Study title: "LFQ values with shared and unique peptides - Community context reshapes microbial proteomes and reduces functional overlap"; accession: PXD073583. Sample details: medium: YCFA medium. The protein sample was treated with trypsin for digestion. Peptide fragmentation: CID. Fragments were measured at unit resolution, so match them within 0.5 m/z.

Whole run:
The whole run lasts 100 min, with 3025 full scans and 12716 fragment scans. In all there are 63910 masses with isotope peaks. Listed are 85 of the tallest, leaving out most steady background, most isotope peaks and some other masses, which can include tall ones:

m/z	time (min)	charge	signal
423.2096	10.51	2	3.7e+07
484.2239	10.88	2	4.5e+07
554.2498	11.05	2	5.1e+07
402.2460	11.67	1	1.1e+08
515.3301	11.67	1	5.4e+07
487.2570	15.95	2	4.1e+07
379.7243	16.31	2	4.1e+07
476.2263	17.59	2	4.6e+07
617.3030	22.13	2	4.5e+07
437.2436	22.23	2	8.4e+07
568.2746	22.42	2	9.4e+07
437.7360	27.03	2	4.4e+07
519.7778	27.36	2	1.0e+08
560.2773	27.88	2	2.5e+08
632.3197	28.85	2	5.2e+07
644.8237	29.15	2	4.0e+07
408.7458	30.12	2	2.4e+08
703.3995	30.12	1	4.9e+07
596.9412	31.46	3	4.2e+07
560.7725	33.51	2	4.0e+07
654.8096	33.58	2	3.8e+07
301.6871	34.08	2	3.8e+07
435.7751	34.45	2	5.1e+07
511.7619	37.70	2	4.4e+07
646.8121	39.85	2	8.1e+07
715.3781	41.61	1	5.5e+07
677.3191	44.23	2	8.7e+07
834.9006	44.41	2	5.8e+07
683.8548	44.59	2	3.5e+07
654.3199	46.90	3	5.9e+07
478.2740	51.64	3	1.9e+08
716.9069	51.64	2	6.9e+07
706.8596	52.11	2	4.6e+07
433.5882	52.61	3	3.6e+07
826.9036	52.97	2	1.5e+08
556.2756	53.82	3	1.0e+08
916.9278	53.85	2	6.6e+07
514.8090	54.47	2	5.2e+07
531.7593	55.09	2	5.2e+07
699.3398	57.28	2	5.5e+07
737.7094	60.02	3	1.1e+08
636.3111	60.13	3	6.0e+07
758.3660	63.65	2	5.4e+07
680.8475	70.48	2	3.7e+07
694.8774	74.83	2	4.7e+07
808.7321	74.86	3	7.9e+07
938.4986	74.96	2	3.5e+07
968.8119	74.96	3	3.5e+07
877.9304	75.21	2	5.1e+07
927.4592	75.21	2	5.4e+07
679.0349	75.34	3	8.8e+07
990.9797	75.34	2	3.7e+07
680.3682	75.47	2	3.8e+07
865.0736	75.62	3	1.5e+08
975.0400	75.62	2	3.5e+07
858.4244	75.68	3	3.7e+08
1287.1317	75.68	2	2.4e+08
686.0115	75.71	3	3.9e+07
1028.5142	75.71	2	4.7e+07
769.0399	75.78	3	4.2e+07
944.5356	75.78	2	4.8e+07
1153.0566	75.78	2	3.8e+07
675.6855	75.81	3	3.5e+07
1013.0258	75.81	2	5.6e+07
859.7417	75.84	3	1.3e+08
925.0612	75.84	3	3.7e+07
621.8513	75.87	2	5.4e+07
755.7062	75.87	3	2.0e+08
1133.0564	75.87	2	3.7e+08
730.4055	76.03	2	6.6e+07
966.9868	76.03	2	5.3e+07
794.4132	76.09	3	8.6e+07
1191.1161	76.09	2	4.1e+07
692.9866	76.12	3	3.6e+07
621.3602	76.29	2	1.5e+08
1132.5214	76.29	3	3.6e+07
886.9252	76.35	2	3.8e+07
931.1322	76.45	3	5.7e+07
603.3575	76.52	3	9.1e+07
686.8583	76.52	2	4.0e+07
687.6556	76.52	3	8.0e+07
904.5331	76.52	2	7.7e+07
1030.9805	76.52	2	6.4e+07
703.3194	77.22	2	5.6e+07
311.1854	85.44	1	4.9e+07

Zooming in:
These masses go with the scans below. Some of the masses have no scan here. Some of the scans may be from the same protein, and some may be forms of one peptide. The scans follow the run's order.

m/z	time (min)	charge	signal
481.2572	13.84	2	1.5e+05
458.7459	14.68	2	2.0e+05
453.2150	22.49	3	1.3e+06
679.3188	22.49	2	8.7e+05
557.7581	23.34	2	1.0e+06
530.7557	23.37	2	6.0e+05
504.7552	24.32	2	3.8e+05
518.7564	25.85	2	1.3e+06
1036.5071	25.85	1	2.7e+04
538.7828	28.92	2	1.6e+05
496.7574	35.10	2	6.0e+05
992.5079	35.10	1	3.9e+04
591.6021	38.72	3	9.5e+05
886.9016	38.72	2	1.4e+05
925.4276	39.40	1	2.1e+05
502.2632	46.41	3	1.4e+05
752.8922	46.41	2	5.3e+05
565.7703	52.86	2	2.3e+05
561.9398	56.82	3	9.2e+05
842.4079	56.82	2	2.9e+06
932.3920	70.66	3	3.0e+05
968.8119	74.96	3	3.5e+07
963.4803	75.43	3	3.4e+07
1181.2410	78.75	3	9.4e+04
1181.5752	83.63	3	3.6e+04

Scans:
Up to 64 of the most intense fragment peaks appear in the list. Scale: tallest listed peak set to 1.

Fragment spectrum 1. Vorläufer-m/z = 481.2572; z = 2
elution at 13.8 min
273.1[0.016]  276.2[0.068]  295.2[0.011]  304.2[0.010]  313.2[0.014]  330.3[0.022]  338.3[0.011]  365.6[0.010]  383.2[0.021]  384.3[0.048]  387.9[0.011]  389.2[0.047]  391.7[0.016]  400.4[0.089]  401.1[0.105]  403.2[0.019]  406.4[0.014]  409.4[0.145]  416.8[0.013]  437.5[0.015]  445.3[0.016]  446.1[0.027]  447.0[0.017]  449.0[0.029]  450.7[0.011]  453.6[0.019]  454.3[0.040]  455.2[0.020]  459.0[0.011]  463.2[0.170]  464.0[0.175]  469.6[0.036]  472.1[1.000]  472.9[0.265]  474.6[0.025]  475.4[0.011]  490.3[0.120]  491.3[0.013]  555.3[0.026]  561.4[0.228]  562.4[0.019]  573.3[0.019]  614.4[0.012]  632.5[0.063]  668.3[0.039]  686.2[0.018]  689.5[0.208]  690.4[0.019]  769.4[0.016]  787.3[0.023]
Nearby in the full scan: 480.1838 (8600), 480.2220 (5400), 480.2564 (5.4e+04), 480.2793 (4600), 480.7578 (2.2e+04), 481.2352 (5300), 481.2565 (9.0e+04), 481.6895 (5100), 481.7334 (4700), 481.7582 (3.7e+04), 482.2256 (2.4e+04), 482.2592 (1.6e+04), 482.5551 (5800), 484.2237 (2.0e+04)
Hits:
1. SGQGAATITR - high
Peak labels: y2 (276.2), b4 (330.3), b5-H2O (383.2), b5-NH3 (384.3), y3 (389.2), y8-H2O^2 (400.4), b5 (401.1), y8^2 (409.4), b6-H2O (454.3), y4 (490.3), y4 isotope (491.3), b7-H2O (555.3), y5 (561.4), y5 isotope (562.4), y6 (632.5), b8-H2O (668.3), y7 (689.5), y7 isotope (690.4), b9 (787.3)

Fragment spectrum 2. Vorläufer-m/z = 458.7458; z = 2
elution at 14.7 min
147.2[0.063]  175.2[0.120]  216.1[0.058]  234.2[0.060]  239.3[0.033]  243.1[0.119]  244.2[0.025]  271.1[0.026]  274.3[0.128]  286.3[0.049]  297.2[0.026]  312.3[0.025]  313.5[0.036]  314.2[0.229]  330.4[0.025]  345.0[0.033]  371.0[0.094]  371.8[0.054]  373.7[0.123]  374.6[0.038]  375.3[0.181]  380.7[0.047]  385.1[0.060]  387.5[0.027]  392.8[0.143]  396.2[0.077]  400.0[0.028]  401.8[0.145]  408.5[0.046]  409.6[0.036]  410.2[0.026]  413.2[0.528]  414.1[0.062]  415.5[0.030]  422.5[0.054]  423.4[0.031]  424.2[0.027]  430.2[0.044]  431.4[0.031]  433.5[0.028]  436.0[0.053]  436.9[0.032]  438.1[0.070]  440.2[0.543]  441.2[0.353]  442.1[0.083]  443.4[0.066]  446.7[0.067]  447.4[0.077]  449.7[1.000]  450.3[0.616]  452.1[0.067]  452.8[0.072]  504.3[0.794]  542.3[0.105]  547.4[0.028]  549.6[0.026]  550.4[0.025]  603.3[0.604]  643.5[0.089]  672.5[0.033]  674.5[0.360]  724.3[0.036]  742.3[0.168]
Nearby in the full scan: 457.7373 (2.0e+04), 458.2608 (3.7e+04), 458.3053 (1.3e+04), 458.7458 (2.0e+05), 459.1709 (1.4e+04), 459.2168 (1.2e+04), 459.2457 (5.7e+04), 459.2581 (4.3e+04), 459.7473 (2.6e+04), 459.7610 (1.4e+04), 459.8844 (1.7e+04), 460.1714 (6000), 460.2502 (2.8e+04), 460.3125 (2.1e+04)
Hits:
1. GGQAVETVR - high
Peak labels: y1 (175.2), b3 (243.1), y2 (274.3), b4-NH3 (297.2), b4 (314.2), y3 (375.3), y7-H2O^2 (392.8), b5-NH3 (396.2), y7^2 (401.8), b5 (413.2), b5 isotope (414.1), parent-H2O^2 (449.7), y4 (504.3), b6 (542.3), y5 (603.3), b7 (643.5), y6 (674.5), b8-H2O (724.3), b8 (742.3)

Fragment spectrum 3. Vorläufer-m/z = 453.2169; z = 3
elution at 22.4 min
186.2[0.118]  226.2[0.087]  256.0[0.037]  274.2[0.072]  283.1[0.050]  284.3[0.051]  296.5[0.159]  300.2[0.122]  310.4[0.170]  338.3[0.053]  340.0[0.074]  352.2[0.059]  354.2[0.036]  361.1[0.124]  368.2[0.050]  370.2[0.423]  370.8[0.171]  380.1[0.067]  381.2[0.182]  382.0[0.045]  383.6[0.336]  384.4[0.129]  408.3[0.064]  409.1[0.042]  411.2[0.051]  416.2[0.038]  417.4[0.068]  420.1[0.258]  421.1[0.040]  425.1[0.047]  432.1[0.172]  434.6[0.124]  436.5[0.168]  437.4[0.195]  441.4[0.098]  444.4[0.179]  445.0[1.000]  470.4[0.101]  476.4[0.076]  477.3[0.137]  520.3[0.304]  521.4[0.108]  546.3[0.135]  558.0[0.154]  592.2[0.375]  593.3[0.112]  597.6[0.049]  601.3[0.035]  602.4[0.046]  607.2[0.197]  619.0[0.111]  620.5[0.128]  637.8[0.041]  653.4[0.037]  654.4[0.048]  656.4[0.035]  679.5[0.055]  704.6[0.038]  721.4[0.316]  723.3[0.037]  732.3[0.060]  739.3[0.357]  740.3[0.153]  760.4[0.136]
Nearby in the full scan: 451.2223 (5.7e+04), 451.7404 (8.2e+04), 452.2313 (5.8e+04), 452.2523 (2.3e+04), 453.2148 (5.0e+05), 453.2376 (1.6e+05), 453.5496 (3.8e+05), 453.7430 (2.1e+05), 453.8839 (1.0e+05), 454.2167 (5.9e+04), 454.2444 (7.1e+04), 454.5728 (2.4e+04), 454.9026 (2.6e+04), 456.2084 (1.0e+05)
Hits:
1. DKYIVM[Oxidation]DENSK - fairly high
Peak labels: b2-H2O (226.2), b5^2 (310.4), y6^2 (370.2), b6^2 (383.6), y7^2 (420.1), b7^2 (441.4), y8^2 (476.4), y4 (477.3), b4 (520.3), b4 isotope (521.4), y9^2 (558.0), y5 (592.2), y5 isotope (593.3), b5-H2O (601.3), y6 (739.3), y6 isotope (740.3)

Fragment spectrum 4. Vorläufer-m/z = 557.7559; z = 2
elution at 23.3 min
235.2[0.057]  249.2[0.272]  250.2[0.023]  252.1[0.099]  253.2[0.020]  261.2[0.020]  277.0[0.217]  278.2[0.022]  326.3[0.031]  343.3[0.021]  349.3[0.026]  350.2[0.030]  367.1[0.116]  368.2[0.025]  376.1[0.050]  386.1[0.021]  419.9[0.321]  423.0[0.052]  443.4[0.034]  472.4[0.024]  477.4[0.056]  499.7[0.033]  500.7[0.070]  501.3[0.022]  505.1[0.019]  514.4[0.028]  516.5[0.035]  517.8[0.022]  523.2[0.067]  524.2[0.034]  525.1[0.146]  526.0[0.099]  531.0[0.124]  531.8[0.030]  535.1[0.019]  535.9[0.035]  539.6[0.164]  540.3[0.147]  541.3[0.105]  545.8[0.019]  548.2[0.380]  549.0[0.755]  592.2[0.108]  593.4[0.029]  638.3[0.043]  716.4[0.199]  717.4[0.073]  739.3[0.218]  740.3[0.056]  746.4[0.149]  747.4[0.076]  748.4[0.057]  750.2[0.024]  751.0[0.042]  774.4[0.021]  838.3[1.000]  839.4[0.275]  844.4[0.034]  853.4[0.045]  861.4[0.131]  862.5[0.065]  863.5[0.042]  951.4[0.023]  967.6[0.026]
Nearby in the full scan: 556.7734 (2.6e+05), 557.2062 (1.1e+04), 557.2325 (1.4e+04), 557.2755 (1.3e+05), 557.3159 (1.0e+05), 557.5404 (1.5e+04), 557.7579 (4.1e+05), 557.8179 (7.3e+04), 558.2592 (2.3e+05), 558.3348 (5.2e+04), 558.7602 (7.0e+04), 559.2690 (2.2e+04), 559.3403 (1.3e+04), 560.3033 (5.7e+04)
Against scan 3, the neutral mass is about 243.13 Da lighter. Recurring here: scan 3's y5, y6 and y7^2. Moved by the same mass: that scan's b4 to 277.0 (b2 here).
Hits:
1. YIVM[Oxidation]DENSK - fairly high
Peak labels: a2 (249.2), b2 (277.0), y7^2 (419.9), b4 (523.2), parent-H2O^2 (549.0), y5 (592.2), y5 isotope (593.4), b5 (638.3), y6 (739.3), y6 isotope (740.3), y7 (838.3), y7 isotope (839.4), a7 (853.4)

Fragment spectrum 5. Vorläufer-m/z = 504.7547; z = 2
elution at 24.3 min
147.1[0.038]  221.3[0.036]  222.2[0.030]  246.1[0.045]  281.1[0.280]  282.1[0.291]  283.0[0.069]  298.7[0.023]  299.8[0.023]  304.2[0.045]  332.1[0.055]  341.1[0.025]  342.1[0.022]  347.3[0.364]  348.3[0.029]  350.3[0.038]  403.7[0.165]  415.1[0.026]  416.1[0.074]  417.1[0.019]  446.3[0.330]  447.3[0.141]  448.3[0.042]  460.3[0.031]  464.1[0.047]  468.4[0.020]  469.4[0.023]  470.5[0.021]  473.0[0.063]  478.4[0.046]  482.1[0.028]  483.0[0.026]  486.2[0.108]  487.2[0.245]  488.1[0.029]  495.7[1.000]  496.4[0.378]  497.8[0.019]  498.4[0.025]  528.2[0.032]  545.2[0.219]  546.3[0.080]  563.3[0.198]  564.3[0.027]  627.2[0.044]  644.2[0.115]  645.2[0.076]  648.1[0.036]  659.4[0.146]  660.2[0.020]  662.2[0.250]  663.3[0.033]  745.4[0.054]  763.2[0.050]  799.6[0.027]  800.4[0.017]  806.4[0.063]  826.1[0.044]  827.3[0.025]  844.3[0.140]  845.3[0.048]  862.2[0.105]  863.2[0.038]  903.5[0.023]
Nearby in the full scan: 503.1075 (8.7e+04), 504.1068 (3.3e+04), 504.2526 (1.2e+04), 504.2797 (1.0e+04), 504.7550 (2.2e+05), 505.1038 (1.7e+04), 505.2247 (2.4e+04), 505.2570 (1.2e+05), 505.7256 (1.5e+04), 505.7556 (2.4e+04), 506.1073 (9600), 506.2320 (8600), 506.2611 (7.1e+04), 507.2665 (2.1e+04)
Hits:
1. DSM[Oxidation]NVVTVK - high
Peak labels: y1 (147.1), y2 (246.1), b3-H2O (332.1), y3 (347.3), b3 (350.3), y7^2 (403.7), y4 (446.3), b4 (464.1), parent-H2O^2 (495.7), y5 or b5-H2O (545.2), b5 (563.3), b5 isotope (564.3), b6-H2O (644.2), y6 (659.4), b6 (662.2), b6 isotope (663.3), b7-H2O (745.4), b7 (763.2), y7 (806.4), b8-H2O (844.3), b8 (862.2), b8 isotope (863.2)

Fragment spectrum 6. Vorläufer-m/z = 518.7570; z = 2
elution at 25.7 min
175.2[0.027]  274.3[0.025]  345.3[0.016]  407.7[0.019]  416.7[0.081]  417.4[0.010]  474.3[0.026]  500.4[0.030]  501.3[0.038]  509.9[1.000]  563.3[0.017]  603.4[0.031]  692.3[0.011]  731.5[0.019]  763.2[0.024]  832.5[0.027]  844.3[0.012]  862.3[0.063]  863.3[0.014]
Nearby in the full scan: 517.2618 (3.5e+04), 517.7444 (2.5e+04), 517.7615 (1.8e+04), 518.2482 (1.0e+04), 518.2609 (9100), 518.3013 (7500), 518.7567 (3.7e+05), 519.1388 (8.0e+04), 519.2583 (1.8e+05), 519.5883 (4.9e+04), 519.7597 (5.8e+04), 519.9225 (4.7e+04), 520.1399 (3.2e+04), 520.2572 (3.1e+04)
Hits:
1. SSIQM[Oxidation]EAVR - fairly high
Peak labels: y2 (274.3), y3 (345.3), b4 (416.7), y4 (474.3), parent-H2O^2 (509.9), b5 (563.3), y5-H2O (603.4), b6 (692.3), b7 (763.2)

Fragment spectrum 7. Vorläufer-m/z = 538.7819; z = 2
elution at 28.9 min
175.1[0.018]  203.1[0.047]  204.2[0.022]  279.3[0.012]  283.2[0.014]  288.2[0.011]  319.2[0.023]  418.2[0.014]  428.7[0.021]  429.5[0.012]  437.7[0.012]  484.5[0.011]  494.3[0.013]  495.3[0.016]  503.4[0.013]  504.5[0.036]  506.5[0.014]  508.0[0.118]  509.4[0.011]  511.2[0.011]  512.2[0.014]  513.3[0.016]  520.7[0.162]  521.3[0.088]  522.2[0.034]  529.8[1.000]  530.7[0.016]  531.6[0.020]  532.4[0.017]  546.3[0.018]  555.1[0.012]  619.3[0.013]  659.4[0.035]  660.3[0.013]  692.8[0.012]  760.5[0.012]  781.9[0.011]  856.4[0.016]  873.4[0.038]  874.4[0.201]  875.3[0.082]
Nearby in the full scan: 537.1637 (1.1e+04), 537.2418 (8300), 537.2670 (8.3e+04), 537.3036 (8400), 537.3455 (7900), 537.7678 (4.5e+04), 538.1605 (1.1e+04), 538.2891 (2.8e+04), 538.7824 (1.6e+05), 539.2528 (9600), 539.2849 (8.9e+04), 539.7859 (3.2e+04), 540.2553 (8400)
Hits:
1. TTGGTINLDGK - high
Peak labels: b2 (203.1), y2 (204.2), y3 (319.2), parent-H2O^2 (529.8), y6 (659.4), y6 isotope (660.3), b9 (873.4), y9 (874.4), y9 isotope (875.3)

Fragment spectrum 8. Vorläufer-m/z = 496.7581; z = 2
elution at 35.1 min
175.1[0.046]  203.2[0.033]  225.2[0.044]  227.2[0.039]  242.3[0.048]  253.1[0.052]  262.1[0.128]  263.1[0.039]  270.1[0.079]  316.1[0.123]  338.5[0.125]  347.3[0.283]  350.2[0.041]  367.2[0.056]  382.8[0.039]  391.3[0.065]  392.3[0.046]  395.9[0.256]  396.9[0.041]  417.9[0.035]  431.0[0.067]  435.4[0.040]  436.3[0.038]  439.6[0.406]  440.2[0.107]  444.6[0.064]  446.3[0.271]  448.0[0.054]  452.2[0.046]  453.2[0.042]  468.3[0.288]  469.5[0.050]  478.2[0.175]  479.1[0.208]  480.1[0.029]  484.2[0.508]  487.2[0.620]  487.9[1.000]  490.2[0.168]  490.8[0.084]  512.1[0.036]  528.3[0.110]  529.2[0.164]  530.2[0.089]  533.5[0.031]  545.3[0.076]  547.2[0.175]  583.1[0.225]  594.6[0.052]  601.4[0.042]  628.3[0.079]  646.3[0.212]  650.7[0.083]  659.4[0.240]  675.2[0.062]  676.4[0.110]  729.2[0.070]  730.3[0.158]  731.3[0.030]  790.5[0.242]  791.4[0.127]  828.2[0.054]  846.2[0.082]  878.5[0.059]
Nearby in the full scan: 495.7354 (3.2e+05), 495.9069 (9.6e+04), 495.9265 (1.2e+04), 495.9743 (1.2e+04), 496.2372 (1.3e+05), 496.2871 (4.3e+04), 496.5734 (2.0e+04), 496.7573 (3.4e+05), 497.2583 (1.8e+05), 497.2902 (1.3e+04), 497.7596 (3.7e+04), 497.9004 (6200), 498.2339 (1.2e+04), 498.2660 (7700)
Relative to scan 5, this peptide measures about 15.99 Da lighter. Shared peaks include scan 5's y3, y4 and y6. Shifted by that mass, divided by the ion's charge: that scan's b5 to 547.2, b6 to 646.3, y7 to 790.5, y7^2 to 395.9.
Hits:
1. DSMNVVTVK - high
Peak labels: a2 (175.1), b2 (203.2), b3-H2O (316.1), y3 (347.3), y7^2 (395.9), y8^2 (439.6), y4 (446.3), parent-H2O^2 (487.9), b5-H2O (529.2), b5 (547.2), b6-H2O (628.3), b6 (646.3), y6 (659.4), b7-NH3 (730.3), b7-NH3 isotope (731.3), y7 (790.5), y7 isotope (791.4)

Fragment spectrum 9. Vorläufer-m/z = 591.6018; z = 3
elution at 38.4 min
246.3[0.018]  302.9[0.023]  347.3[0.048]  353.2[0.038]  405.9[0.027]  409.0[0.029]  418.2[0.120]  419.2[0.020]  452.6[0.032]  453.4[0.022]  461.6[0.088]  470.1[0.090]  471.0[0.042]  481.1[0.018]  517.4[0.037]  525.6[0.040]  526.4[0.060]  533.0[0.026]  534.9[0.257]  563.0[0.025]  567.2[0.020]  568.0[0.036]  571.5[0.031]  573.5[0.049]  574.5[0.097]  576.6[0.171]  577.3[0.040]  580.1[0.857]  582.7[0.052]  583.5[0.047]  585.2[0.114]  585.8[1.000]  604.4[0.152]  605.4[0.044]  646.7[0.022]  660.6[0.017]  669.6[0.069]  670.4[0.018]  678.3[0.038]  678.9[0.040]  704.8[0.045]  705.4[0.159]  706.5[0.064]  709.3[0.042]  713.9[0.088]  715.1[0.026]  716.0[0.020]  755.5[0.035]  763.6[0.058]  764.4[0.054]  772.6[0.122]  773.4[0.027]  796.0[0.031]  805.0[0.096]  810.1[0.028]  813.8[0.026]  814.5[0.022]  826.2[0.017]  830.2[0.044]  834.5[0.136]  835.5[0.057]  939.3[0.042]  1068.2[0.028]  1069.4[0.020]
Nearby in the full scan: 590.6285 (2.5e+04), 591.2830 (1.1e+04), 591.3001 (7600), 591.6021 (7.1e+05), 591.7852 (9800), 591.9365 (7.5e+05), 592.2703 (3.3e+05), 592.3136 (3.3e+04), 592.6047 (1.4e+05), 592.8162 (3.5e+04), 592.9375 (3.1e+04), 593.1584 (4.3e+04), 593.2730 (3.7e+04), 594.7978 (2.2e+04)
Hits:
1. NDNHPMTEETWATVK - high
Peak labels: y2 (246.3), y3 (347.3), y6^2 (353.2), b7^2 (405.9), y4 or y7^2 (418.2), b8-H2O^2 or b8-NH3^2 (461.6), b8^2 (470.1), y9^2 (533.0), b9^2 (534.9), b10-H2O^2 or b10-NH3^2 (576.6), b10^2 (585.2), y5 (604.4), y5 isotope (605.4), y6 (705.4), y6 isotope (706.5), b6 (709.3), b12^2 (713.9), y13^2 (772.6), b14-H2O^2 (805.0), y14^2 (830.2), y7 (834.5), y7 isotope (835.5), b8 (939.3)

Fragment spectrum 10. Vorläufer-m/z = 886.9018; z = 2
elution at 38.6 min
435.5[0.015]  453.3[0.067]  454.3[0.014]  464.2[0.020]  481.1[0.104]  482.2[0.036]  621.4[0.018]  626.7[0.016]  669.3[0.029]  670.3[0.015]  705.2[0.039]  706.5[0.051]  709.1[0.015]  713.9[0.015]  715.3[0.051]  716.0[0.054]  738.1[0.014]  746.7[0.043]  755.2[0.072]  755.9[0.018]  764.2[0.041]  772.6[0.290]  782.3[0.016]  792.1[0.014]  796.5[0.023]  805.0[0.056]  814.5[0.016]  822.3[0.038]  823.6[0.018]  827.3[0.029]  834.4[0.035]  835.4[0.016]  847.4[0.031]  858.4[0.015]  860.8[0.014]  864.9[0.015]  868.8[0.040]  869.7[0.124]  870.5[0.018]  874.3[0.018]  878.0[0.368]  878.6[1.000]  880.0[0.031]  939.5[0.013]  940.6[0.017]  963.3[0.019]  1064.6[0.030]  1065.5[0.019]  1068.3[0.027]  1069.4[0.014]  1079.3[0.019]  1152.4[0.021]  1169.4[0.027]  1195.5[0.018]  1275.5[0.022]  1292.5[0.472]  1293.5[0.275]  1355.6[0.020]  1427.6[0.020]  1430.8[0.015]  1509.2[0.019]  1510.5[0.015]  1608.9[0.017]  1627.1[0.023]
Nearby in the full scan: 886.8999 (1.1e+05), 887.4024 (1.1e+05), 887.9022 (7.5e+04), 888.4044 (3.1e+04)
Same neutral mass as scan 9, at another charge and at about the same time. The peaks in common include that scan's y6, y7 and y13^2.
Hits:
1. NDNHPMTEETWATVK - high
Peak labels: a4 (453.3), b4-NH3 (464.2), b4 (481.1), y6 (705.2), y12^2 (715.3), y13^2 (772.6), y7 (834.4), y7 isotope (835.4), parent-H2O^2 (878.0), y9 (1064.6), y9 isotope (1065.5), b9 (1068.3), b9 isotope (1069.4), b10-NH3 (1152.4), b10 (1169.4), y11-NH3 (1275.5), y11 (1292.5), y11 isotope (1293.5), b11 (1355.6)

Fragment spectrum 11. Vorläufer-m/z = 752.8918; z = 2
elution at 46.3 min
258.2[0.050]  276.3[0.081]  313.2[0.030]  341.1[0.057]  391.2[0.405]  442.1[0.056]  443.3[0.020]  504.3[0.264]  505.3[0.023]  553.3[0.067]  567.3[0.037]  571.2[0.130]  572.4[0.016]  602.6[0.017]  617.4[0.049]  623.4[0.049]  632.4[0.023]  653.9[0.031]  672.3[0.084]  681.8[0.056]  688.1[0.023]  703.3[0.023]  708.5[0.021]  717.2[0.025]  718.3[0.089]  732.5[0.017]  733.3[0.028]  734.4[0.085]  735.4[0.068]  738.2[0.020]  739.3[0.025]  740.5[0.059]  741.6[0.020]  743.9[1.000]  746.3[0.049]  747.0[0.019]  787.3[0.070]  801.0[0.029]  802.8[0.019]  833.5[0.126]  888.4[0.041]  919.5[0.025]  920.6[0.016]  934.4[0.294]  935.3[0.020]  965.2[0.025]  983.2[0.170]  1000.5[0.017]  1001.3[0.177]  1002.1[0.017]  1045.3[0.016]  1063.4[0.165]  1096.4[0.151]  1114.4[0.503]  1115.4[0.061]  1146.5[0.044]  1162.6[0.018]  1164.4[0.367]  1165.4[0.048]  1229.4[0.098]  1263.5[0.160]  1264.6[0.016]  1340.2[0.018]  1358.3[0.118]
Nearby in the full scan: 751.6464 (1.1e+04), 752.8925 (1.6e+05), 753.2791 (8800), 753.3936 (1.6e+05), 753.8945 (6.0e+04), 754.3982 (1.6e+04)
Hits:
1. AAVVTETDTIIDEK - high
Peak labels: y2 (276.3), a4 (313.2), b4 (341.1), y3 (391.2), b5 (442.1), b5 isotope (443.3), y4 (504.3), y4 isotope (505.3), b6-H2O (553.3), b6 (571.2), b6 isotope (572.4), y5 (617.4), y11^2 (632.4), b7 (672.3), y12^2 (681.8), y13^2 (717.2), y6 (718.3), parent-H2O^2 (743.9), b8 (787.3), y7 (833.5), b9 (888.4), y8 (934.4), y8 isotope (935.3), b10-H2O (983.2), b10 (1001.3), b10 isotope (1002.1), y9 (1063.4), b11-H2O (1096.4), b11 (1114.4), b11 isotope (1115.4), y10-H2O (1146.5), y10 (1164.4), y10 isotope (1165.4), b12 (1229.4), y11 (1263.5), y11 isotope (1264.6), b13 (1358.3)

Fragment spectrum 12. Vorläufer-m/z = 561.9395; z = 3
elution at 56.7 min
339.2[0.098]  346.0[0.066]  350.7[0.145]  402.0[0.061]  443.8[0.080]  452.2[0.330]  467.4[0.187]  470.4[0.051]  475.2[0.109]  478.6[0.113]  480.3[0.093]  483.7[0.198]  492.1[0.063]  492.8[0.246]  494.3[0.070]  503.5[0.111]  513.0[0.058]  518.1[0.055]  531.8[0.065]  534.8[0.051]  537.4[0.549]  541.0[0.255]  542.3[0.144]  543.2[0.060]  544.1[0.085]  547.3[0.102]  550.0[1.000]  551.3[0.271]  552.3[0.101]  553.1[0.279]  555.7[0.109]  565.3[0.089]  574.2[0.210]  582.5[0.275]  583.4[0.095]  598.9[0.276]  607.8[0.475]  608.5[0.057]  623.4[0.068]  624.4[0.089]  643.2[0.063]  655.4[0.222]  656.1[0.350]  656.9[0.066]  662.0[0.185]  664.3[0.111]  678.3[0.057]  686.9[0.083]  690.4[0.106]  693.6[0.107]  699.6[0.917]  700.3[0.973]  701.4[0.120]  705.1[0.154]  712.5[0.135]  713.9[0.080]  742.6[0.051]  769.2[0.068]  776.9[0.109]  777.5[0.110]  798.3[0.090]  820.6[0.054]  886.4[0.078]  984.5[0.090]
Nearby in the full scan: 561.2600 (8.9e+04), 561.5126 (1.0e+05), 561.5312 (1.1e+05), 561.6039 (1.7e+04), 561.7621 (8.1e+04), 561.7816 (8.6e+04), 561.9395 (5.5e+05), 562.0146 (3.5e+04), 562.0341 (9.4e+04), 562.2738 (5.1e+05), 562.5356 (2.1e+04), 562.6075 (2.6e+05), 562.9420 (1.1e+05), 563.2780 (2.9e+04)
Hits:
1. EQVIINTWYGGEM[Oxidation]K - high
Peak labels: b3-H2O (339.2), y6^2 (350.7), y7^2 (443.8), b4-H2O (452.2), b4 (470.4), y4 (480.3), b8^2 (492.8), y8^2 (494.3), y5 (537.4), b5-H2O or b9-H2O^2 (565.3), y10^2 (607.8), y11^2 (664.3), y6 (700.3), y6 isotope (701.4), y12^2 (713.9), b7 (798.3), y7 (886.4), b8 (984.5)

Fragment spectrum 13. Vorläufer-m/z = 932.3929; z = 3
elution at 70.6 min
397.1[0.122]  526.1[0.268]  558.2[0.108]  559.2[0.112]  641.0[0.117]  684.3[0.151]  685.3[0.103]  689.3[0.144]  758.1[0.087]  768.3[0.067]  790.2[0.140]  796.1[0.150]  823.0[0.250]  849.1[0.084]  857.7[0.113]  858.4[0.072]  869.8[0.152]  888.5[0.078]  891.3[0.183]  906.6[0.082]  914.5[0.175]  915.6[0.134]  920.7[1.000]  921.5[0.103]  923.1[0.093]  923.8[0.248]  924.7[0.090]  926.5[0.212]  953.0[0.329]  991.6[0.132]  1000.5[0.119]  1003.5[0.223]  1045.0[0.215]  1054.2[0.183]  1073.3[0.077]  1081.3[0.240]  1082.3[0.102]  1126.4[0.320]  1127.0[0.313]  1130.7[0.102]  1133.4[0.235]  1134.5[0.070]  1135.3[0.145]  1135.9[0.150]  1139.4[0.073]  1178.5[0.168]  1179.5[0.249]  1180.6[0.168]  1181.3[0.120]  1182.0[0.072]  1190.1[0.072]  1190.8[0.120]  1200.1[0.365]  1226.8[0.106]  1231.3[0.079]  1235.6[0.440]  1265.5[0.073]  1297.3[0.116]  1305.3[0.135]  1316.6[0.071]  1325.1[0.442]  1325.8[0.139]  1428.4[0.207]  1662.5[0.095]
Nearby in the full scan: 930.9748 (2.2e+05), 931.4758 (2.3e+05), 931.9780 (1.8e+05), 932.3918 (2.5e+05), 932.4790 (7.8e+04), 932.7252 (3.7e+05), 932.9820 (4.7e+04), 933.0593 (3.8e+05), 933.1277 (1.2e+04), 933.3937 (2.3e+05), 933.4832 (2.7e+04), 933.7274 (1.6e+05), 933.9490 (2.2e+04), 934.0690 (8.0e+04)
Hits: no peptide assigned

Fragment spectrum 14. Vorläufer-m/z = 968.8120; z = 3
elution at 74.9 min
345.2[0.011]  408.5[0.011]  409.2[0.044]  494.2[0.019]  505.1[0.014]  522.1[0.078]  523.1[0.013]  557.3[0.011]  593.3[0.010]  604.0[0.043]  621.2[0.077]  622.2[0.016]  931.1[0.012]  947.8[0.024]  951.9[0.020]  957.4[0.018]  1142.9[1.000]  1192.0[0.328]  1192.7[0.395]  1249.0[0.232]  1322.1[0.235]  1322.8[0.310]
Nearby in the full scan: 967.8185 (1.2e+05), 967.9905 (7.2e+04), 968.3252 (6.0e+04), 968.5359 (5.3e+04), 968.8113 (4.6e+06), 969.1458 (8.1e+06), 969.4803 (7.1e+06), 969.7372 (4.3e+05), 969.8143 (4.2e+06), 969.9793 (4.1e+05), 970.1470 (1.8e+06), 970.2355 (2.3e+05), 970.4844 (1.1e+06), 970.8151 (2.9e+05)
Hits:
1. NM[Oxidation]FIVPTDEELANFKPDFVVYNASK - low
Peak labels: b3 (409.2), b4 (522.1), b4 isotope (523.1), b5-NH3 (604.0), b5 (621.2), b5 isotope (622.2), y20^2 (1142.9), y21^2 (1192.0), y22^2 (1249.0), y23^2 (1322.1)

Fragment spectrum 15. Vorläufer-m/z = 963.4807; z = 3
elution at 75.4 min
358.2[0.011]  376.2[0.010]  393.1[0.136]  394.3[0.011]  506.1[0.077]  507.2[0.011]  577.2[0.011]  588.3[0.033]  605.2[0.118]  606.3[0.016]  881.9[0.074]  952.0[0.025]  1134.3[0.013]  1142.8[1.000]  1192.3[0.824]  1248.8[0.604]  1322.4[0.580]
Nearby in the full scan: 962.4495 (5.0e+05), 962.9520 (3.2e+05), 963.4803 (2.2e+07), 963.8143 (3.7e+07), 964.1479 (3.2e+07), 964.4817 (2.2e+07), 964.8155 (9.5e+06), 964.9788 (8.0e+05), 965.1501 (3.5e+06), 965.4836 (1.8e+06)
Hits:
1. NMFIVPTDEELANFKPDFVVYNASK - low
Peak labels: b3 (393.1), b3 isotope (394.3), b4 (506.1), b4 isotope (507.2), b5-NH3 (588.3), b5 (605.2), b5 isotope (606.3), y23^3 (881.9), y20^2 (1142.8), y21^2 (1192.3), y22^2 (1248.8), y23^2 (1322.4)

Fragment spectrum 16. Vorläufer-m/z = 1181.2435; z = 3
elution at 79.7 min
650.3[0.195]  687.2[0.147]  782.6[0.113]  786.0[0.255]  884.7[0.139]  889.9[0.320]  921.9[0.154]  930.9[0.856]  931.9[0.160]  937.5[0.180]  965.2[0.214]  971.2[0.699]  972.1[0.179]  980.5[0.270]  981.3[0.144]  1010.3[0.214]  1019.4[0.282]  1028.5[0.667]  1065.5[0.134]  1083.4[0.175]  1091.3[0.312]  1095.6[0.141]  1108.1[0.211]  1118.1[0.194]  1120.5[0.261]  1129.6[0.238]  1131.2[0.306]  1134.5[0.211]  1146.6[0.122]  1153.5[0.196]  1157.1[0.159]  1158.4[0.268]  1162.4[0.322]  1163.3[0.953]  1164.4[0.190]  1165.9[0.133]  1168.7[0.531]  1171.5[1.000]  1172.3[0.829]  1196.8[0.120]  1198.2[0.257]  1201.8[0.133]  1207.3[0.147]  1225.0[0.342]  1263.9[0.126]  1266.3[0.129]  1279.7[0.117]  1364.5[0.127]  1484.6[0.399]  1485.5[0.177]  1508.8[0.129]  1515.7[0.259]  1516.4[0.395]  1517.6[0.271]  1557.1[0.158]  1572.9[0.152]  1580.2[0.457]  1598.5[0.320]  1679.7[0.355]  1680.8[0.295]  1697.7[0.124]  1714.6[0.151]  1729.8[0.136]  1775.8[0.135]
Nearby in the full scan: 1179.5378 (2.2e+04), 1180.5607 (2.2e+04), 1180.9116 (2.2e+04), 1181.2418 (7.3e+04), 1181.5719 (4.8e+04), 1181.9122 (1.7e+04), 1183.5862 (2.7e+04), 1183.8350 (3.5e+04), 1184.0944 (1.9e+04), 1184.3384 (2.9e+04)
Hits:
1. SNVDLTQYGITGTTEVVYNPSYELLFEEETK as its M+2 isotope - fairly high
Peak labels: b17^2 (889.9), y15^2 (930.9), b18^2 (971.2), y16^2 (980.5), b19-H2O^2 (1019.4), b19^2 (1028.5), b10 (1091.3), y18^2 (1095.6), b21^2 or y9-NH3 (1120.5), b22^2 (1201.8), y21^2 (1225.0), b23^2 (1266.3), y12 (1484.6), y12 isotope (1485.5), b27-H2O^2 (1508.8), y13 (1598.5), b16 (1679.7), b16 isotope (1680.8)

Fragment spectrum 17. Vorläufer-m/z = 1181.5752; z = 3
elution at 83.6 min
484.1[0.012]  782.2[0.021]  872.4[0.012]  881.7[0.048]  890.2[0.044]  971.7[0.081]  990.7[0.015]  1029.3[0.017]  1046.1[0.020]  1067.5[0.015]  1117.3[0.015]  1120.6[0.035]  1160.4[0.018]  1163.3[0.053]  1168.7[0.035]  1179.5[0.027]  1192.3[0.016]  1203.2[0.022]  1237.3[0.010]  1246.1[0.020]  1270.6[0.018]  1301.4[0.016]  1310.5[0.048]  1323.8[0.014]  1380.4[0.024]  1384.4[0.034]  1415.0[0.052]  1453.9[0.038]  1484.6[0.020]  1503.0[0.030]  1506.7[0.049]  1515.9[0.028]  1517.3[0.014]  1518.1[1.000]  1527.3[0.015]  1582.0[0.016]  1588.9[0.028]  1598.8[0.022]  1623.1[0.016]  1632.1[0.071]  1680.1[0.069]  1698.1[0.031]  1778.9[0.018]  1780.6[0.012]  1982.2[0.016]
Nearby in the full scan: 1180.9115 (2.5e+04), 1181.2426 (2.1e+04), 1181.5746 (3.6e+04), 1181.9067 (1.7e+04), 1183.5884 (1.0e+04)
Hits:
1. SNVDLTQYGITGTTEVVYNPSYELLFEEETK as its M+3 isotope - low
2. SNVDLTQYGITGTTEVVYN[Deamidated]PSYELLFEEETK as its M+2 isotope - very low
The 1 Da shift has two readings: isotope or deamidation.
Peak labels under the best match: y6 (782.2), b17^2 (890.2), b18^2 or y16-H2O^2 (971.7), y23^2 (1310.5), y12 (1484.6), y26^2 (1506.7), b27^2 (1518.1), y13 (1598.8), b17 (1778.9)

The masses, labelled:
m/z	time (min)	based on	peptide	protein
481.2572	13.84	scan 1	SGQGAATITR	Simple sugar transport system ATP-binding protein (A0A1M5T559)
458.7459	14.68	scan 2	GGQAVETVR	ABC transporter (A0A1M6DA52)
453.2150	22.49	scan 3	DKYIVM[Oxidation]DENSK	pckA
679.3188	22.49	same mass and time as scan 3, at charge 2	DKYIVM[Oxidation]DENSK	pckA
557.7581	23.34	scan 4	YIVM[Oxidation]DENSK	pckA
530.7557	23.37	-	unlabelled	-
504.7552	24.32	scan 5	DSM[Oxidation]NVVTVK	Penicillin-binding protein 1A (A0A1M6FJS9)
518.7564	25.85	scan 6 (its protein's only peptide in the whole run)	SSIQM[Oxidation]EAVR	Alpha/beta hydrolase fold-3 domain-containing protein (C6LFL8) (rests on one peptide)
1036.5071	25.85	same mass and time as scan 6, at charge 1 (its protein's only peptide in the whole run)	SSIQM[Oxidation]EAVR	Alpha/beta hydrolase fold-3 domain-containing protein (C6LFL8) (rests on one peptide)
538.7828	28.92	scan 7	TTGGTINLDGK	Simple sugar transport system ATP-binding protein (A0A1M5T559)
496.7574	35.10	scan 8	DSMNVVTVK	Penicillin-binding protein 1A (A0A1M6FJS9)
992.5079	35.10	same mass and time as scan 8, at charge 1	DSMNVVTVK	Penicillin-binding protein 1A (A0A1M6FJS9)
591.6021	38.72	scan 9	NDNHPMTEETWATVK	pckA
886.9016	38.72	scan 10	NDNHPMTEETWATVK	pckA
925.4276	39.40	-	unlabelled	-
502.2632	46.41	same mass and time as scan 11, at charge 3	AAVVTETDTIIDEK	Penicillin-binding protein 1A (A0A1M6FJS9)
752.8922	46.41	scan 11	AAVVTETDTIIDEK	Penicillin-binding protein 1A (A0A1M6FJS9)
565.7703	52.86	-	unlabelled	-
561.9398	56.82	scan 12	EQVIINTWYGGEM[Oxidation]K	pckA
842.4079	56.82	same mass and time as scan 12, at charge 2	EQVIINTWYGGEM[Oxidation]K	pckA
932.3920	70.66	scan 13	unlabelled	-
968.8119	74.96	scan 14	NM[Oxidation]FIVPTDEELANFKPDFVVYNASK (uncertain)	pckA, if the peptide is right
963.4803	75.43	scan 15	NMFIVPTDEELANFKPDFVVYNASK (uncertain)	pckA, if the peptide is right
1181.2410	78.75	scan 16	SNVDLTQYGITGTTEVVYNPSYELLFEEETK as its M+2 isotope	pckA
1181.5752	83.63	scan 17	SNVDLTQYGITGTTEVVYNPSYELLFEEETK as its M+3 isotope (uncertain)	pckA

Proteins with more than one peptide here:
- Scans 1 and 7: 2 peptides of Simple sugar transport system ATP-binding protein (SAMN02745229_00492, A0A1M5T559, Butyrivibrio fibrisolvens). These scans cover residues 312-322 and 396-405 of its 512 residues.
- Scans 3, 4, 9, 10, 12, 16 and 17: 5 peptides of Phosphoenolpyruvate carboxykinase (ATP) (pckA, A0A1M6AEM9, Butyrivibrio fibrisolvens). These scans cover residues 2-32, 63-73, 85-99 and 192-205 of its 537 residues. Scans 14 and 15 may belong here too.
- Scans 5, 8 and 11: 2 peptides of Penicillin-binding protein 1A (SAMN02745229_03922, A0A1M6FJS9, Butyrivibrio fibrisolvens). These scans cover residues 418-431 and 535-543 of its 909 residues.